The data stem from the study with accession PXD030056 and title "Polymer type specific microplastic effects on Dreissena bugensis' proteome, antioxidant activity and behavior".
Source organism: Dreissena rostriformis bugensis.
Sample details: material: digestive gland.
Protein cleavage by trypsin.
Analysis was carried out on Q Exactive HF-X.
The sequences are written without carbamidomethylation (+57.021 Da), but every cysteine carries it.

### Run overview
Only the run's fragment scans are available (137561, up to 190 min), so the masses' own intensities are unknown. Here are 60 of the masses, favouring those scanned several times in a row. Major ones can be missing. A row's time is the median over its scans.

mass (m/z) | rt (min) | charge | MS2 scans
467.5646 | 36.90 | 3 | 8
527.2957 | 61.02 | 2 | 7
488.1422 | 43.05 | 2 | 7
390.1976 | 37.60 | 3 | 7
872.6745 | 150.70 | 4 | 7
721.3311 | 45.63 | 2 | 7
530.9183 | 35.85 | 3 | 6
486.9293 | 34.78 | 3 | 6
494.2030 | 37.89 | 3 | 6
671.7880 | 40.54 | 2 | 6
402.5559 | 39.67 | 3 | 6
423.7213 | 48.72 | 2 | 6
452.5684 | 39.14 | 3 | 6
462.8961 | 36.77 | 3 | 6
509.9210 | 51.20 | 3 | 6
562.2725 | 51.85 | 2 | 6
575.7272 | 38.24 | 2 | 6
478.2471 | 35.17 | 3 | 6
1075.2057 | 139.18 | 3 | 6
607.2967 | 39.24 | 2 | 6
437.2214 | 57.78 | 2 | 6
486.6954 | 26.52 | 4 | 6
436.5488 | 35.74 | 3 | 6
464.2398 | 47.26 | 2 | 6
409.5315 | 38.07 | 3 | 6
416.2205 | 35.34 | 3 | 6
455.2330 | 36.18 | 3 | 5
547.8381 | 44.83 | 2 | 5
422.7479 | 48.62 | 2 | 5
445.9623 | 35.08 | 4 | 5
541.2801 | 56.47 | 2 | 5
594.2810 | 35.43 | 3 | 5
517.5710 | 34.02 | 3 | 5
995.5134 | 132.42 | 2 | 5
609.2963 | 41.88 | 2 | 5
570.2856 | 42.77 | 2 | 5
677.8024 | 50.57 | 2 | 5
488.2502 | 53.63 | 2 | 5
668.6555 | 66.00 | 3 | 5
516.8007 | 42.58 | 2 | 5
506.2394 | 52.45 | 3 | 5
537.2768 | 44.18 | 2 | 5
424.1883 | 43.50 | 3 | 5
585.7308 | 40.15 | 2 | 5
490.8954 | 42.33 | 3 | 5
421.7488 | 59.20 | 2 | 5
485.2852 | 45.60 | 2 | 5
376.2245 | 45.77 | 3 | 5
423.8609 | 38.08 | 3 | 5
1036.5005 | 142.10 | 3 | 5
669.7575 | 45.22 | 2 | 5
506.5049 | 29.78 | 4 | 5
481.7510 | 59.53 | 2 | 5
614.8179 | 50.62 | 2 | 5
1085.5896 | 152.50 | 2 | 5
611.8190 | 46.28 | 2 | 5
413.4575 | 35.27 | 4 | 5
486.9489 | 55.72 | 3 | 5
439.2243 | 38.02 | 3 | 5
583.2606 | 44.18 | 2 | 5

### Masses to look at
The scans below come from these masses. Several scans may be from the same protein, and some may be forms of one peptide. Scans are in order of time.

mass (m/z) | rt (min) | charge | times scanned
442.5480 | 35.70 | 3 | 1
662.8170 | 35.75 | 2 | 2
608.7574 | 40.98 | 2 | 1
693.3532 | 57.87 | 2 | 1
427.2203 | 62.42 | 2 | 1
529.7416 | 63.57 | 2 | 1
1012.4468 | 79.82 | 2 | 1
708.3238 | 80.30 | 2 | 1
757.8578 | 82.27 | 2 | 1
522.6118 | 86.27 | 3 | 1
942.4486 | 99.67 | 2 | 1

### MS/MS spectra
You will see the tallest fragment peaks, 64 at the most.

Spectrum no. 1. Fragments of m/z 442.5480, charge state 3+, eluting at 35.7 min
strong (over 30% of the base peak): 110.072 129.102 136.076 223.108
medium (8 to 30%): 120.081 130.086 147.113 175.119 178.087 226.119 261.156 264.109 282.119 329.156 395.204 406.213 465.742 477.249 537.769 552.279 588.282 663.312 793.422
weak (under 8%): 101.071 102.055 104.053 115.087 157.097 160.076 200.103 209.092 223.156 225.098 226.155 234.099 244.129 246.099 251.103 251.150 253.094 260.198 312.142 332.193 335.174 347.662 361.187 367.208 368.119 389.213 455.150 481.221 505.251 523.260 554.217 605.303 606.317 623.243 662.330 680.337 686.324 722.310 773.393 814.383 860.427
Leading candidate: SYGSHLQYGANK isolated at M+1
How sure: 99%
Other candidates: none in contention
Protein: Uncharacterized protein (DPMN_117003, A0A9D4KP16, Dreissena polymorpha)
Fragment ions: y_1 147.113; y_2 261.156; y_3 332.193; y_4 389.213; y_5 552.279; y_6 680.337; y_7 793.422; y_8++ 465.742; y_10++ 537.769; b_2 251.103; y_1-H2O 129.102; y_1-NH3 130.086; y_2-NH3 244.129; y_6-NH3 663.312; a_2 223.108; int(HL-CO) 223.156; int(SH) 225.098; int(HL) 251.150; int(GSH-H2O) 264.109; int(GSH) 282.119; int(GSHL) 395.204; imm. Q 101.071; imm. H 110.072; imm. Y 136.076

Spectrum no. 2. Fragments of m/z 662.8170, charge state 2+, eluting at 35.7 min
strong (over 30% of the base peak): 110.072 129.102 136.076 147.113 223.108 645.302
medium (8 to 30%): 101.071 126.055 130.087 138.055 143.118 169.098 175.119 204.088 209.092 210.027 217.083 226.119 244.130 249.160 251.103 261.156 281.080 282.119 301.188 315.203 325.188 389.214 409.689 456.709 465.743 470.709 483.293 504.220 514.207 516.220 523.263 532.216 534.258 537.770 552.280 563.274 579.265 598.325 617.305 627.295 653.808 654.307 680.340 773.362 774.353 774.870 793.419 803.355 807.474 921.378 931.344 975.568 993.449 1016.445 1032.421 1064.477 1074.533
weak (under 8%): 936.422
Leading candidate: SYGSHLQYGANK
How sure: 99%
Other candidates: none in contention
Protein: Uncharacterized protein (DPMN_117003, A0A9D4KP16, Dreissena polymorpha)
Fragment ions: y_1 147.113; y_2 261.156; y_4 389.214; y_5 552.280; y_6 680.340; y_7 793.419; y_8++ 465.743; y_10 1074.533; y_10++ 537.770; b_2 251.103; b_5 532.216; b_6 645.302; b_7 773.362; b_8 936.422; b_9 993.449; b_10 1064.477; y_1-H2O 129.102; y_1-NH3 130.087; y_2-NH3 244.130; b_5-H2O 514.207; b_6-H2O 627.295; a_2 223.108; a_5 504.220; a_6 617.305; parent-H2O++ 653.808; parent-NH3++ 654.307; int(GSH) 282.119; imm. Q 101.071; imm. H 110.072; imm. Y 136.076

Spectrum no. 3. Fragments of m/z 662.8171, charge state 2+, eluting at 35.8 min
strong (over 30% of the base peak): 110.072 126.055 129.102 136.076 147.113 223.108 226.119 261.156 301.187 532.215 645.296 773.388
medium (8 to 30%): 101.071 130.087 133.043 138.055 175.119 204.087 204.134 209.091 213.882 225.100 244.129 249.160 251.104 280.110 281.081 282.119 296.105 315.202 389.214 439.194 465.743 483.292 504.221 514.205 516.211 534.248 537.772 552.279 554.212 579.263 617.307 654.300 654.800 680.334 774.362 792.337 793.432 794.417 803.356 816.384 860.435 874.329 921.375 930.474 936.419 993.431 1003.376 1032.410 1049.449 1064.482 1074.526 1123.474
Same precursor as scan 2 and at about the same time. Recurring here: that scan's y_2, y_4, y_5, y_6, y_7, y_8++, y_10 and y_10++.
Leading candidate: SYGSHLQYGANK
How sure: 99%
Other candidates: none in contention
Protein: Uncharacterized protein (DPMN_117003, A0A9D4KP16, Dreissena polymorpha)
Fragment ions: y_1 147.113; y_2 261.156; y_4 389.214; y_5 552.279; y_6 680.334; y_7 793.432; y_8 930.474; y_8++ 465.743; y_10 1074.526; y_10++ 537.772; b_2 251.104; b_5 532.215; b_6 645.296; b_8 936.419; b_9 993.431; b_10 1064.482; y_1-H2O 129.102; y_1-NH3 130.087; y_2-NH3 244.129; b_5-H2O 514.205; a_2 223.108; a_5 504.221; a_6 617.307; parent-NH3++ 654.300; int(SH) 225.100; int(GSH) 282.119; imm. Q 101.071; imm. H 110.072; imm. Y 136.076; parent-NH3++ isotope 654.800

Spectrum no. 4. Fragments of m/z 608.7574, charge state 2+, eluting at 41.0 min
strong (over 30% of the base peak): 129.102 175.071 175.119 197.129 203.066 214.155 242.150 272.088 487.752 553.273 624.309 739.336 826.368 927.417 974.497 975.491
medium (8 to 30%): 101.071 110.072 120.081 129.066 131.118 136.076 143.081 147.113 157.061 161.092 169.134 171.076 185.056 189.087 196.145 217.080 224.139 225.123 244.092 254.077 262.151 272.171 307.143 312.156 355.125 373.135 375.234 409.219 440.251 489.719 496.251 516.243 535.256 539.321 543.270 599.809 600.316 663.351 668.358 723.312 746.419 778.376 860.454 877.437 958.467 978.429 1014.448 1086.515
Leading candidate: DSSTSDAGSFSR
How sure: 99%
Other candidates: none in contention
Protein: Uncharacterized protein (DPMN_117003, A0A9D4KP16, Dreissena polymorpha)
Fragment ions: y_1 175.119; y_2 262.151; y_3 409.219; y_4 496.251; y_5 553.273; y_6 624.309; y_7 739.336; y_8 826.368; y_9 927.417; y_10 1014.448; b_2 203.066; b_2-H2O 185.056; b_3-H2O 272.088; b_4-H2O 373.135; a_2 175.071; int(DAG) 244.092; imm. F 120.081
Looks chimeric with: QIPVDKVECK [z=2] - y_1 147.113; b_2 242.150; y_2 307.143; y_4 535.256; y_5 663.351; y_6 778.376; y_8 974.497

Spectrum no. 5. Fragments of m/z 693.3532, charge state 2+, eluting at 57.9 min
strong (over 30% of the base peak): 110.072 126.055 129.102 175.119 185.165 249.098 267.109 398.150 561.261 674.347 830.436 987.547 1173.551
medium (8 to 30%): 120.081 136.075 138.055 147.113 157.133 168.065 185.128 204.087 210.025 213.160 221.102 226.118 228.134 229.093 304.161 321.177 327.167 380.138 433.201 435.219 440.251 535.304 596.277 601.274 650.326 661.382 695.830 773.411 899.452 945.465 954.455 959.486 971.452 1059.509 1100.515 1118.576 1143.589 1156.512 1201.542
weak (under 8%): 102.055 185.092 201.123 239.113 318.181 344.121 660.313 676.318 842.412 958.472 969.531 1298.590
Leading candidate: VLNNDGVIQEER
How sure: 99%
Other candidates: none in contention
Protein: Mitochondrial ribosomal protein S21 (DPMN_006170, A0A9D4MUT0, Dreissena polymorpha)
Fragment ions: y_1 175.119; y_2 304.161; y_3 433.201; y_4 561.261; y_5 674.347; y_6 773.411; y_7 830.436; y_8 945.465; y_9 1059.509; y_10 1173.551; b_2 213.160; y_10-NH3 1156.512; a_2 185.165; int(NND) 344.121; imm. E 102.055
Looks chimeric with: EHMPTQLLNSSK [z=2] - y_1 147.113; b_2 267.109; y_3 321.177; b_3 398.150; y_4 435.219; y_9 987.547

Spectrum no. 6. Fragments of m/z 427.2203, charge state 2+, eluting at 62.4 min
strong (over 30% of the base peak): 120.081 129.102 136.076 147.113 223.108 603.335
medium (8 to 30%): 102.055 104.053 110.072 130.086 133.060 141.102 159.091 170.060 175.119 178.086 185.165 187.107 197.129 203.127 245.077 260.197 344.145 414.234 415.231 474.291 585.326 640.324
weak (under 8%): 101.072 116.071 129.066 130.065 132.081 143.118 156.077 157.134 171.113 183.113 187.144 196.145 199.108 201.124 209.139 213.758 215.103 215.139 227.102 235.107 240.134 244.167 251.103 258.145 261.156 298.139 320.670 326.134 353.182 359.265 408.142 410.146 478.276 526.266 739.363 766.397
Leading candidate: SYEDVLK
How sure: 98%
Other candidates: none in contention
Protein: Sulfurtransferase (DPMN_035608, A0A9D4M7L6, Dreissena polymorpha)
Fragment ions: y_1 147.113; y_2 260.197; y_3 359.265; y_4 474.291; y_5 603.335; y_6 766.397; b_2 251.103; y_1-H2O 129.102; y_1-NH3 130.086; y_5-H2O 585.326; a_2 223.108; int(EDV-H2O) 326.134; int(EDV) 344.145; int(YED) 408.142; imm. E 102.055; imm. Y 136.076

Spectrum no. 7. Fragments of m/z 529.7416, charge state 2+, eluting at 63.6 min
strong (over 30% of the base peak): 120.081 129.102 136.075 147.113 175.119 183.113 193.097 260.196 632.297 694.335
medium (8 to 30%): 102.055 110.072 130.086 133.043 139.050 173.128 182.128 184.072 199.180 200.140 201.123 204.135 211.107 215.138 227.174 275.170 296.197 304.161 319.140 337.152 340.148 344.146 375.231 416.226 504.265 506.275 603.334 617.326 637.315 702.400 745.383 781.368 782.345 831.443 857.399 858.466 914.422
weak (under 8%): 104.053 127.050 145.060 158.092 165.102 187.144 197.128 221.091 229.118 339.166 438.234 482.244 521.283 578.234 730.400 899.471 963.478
Leading candidate: GSGYGMMTVR
How sure: 99%
Other candidates: none in contention
Protein: 2-oxoisovalerate dehydrogenase subunit alpha (DPMN_093686, A0A9D4R254, Dreissena polymorpha)
Fragment ions: y_1 175.119; y_3 375.231; y_4 506.275; y_5 637.315; y_6 694.335; y_7 857.399; y_8 914.422; b_2 145.060; y_1-NH3 158.092; b_2-H2O 127.050; b_3-H2O 184.072; imm. M 104.053; imm. Y 136.075

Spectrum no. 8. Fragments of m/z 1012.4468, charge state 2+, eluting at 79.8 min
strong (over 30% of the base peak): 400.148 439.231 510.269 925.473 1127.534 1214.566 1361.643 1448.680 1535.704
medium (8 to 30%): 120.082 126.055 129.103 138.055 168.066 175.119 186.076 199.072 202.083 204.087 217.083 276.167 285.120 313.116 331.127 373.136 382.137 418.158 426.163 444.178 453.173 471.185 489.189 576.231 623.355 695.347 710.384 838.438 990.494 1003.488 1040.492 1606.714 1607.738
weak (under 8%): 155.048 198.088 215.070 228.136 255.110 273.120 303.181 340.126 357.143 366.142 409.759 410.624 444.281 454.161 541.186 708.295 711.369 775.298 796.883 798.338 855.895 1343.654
Leading candidate: DTNSASSFSSDSQSLAYTR
How sure: 99%
Other candidates: none in contention
Protein: Uncharacterized protein (DPMN_117003, A0A9D4KP16, Dreissena polymorpha)
Fragment ions: y_1 175.119; y_2 276.167; y_3 439.231; y_4 510.269; y_5 623.355; y_6 710.384; y_7 838.438; y_8 925.473; y_9 1040.492; y_10 1127.534; y_11 1214.566; y_12 1361.643; y_13 1448.680; y_14 1535.704; y_15 1606.714; b_2 217.083; b_3 331.127; b_4 418.158; b_5 489.189; b_6 576.231; b_2-H2O 199.072; b_3-H2O 313.116; b_4-H2O 400.148; b_5-H2O 471.185; int(NS) 202.083; int(NSA-H2O) 255.110; int(NSA) 273.120; imm. F 120.082

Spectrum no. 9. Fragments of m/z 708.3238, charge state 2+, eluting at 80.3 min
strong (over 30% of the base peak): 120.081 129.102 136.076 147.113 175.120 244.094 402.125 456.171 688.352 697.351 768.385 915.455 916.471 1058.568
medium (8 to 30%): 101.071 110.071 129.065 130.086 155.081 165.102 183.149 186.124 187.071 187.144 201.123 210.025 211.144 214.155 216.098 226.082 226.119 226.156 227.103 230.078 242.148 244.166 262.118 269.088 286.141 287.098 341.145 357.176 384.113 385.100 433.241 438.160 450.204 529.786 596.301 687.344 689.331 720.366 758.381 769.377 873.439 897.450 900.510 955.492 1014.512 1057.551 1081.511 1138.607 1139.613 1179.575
Leading candidate: DGNDVFATYNATK
How sure: 99%
Other candidates: none in contention
Protein: 2-oxoisovalerate dehydrogenase subunit alpha (DPMN_093686, A0A9D4R254, Dreissena polymorpha)
Fragment ions: y_1 147.113; y_4 433.241; y_5 596.301; y_6 697.351; y_7 768.385; y_8 915.455; b_3 287.098; b_4 402.125; y_1-H2O 129.102; y_1-NH3 130.086; y_8-H2O 897.450; b_3-H2O 269.088; b_4-H2O 384.113; b_4-NH3 385.100; imm. F 120.081; imm. Y 136.076

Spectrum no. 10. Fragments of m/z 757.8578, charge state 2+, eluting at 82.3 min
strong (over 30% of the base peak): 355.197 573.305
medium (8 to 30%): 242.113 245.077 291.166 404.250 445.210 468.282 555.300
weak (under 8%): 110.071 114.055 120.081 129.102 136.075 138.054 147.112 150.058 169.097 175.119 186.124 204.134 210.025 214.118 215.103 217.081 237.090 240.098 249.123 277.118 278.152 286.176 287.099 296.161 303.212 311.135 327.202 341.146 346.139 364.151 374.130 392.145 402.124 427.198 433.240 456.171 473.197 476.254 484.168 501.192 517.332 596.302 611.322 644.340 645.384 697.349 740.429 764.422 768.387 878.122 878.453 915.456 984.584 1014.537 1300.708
Against scan 9, the neutral mass is about 99.07 Da heavier. Shared peaks include that scan's y_1, y_4, y_5, y_6, y_7 and y_8. Moved by the same mass: that scan's b_4 to 501.192 (b_5 here).
Leading candidate: VDGNDVFATYNATK
How sure: 90%
Other candidates: none in contention
Protein: 2-oxoisovalerate dehydrogenase subunit alpha (DPMN_093686, A0A9D4R254, Dreissena polymorpha)
Fragment ions: y_1 147.112; y_4 433.240; y_5 596.302; y_6 697.349; y_7 768.387; y_8 915.456; b_2 215.103; b_5 501.192; y_1-H2O 129.102; b_5-NH3 484.168; a_5 473.197; imm. F 120.081; imm. Y 136.075

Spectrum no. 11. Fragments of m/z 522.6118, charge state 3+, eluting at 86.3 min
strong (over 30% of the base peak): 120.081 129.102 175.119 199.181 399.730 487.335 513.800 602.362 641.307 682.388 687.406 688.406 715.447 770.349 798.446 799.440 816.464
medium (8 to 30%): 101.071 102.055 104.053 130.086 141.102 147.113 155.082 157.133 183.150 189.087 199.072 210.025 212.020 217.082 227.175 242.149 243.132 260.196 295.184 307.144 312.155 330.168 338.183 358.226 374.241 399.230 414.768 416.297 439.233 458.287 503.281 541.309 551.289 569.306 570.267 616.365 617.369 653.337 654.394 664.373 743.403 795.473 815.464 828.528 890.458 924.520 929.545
Leading candidate: ESRPVLIEAMTYR isolated at M+1
How sure: 99%
Other candidates: none in contention
Protein: 2-oxoisovalerate dehydrogenase subunit alpha (DPMN_093686, A0A9D4R254, Dreissena polymorpha)
Fragment ions: y_1 175.119; y_2 338.183; y_3 439.233; y_4 570.267; y_5 641.307; y_6 770.349; b_2 217.082; b_5 569.306; b_6 682.388; b_7 795.473; b_8 924.520; y_5-H2O++ 312.155; b_2-H2O 199.072; b_5-H2O 551.289; b_6-H2O 664.373; a_1 102.055; a_2 189.087; a_5 541.309; a_6 654.394; imm. M 104.053

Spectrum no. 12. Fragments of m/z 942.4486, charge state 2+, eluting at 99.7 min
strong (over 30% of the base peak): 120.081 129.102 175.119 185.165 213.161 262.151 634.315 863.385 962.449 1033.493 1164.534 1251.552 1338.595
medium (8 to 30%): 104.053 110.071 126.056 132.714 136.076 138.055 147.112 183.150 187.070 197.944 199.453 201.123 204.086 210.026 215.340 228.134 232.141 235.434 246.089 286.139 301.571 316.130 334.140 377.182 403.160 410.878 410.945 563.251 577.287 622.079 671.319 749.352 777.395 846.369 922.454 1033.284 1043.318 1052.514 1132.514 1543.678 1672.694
Leading candidate: LVEGFSSMAVNDGSLDSR
How sure: 99%
Other candidates: none in contention
Protein: Uncharacterized protein (DPMN_117003, A0A9D4KP16, Dreissena polymorpha)
Fragment ions: y_1 175.119; y_2 262.151; y_3 377.182; y_5 577.287; y_6 634.315; y_7 749.352; y_8 863.385; y_9 962.449; y_10 1033.493; y_11 1164.534; y_12 1251.552; y_13 1338.595; b_2 213.161; y_8-NH3 846.369; a_2 185.165; int(EG) 187.070; int(SL) 201.123; int(VEG) 286.139; int(EGF-H2O) 316.130; int(EGF) 334.140; imm. M 104.053; imm. F 120.081

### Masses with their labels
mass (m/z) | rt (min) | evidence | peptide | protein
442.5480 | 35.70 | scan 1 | SYGSHLQYGANK isolated at M+1 | Uncharacterized protein (A0A9D4KP16)
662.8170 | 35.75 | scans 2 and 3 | SYGSHLQYGANK | Uncharacterized protein (A0A9D4KP16)
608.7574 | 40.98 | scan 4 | DSSTSDAGSFSR | Uncharacterized protein (A0A9D4KP16)
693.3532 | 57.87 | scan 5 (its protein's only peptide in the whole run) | VLNNDGVIQEER | Mitochondrial ribosomal protein S21 (A0A9D4MUT0) (rests on one peptide)
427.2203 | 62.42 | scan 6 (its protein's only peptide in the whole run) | SYEDVLK | Sulfurtransferase (A0A9D4M7L6) (rests on one peptide)
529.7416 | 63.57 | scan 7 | GSGYGMMTVR | 2-oxoisovalerate dehydrogenase subunit alpha (A0A9D4R254)
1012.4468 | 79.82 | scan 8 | DTNSASSFSSDSQSLAYTR | Uncharacterized protein (A0A9D4KP16)
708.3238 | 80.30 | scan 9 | DGNDVFATYNATK | 2-oxoisovalerate dehydrogenase subunit alpha (A0A9D4R254)
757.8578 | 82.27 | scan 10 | VDGNDVFATYNATK | 2-oxoisovalerate dehydrogenase subunit alpha (A0A9D4R254)
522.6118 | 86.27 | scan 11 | ESRPVLIEAMTYR isolated at M+1 | 2-oxoisovalerate dehydrogenase subunit alpha (A0A9D4R254)
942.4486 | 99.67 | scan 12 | LVEGFSSMAVNDGSLDSR | Uncharacterized protein (A0A9D4KP16)

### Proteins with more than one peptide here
- Scans 1, 2, 3, 4, 8 and 12: 4 peptides of Uncharacterized protein (DPMN_117003, A0A9D4KP16, Dreissena polymorpha). These scans cover residues 299-317, 348-359, 434-451 and 695-706 of its 850 residues.
- Scans 7, 9, 10 and 11: 4 peptides of 2-oxoisovalerate dehydrogenase subunit alpha (DPMN_093686, A0A9D4R254, Dreissena polymorpha). These scans cover residues 285-308 and 317-329 of its 445 residues.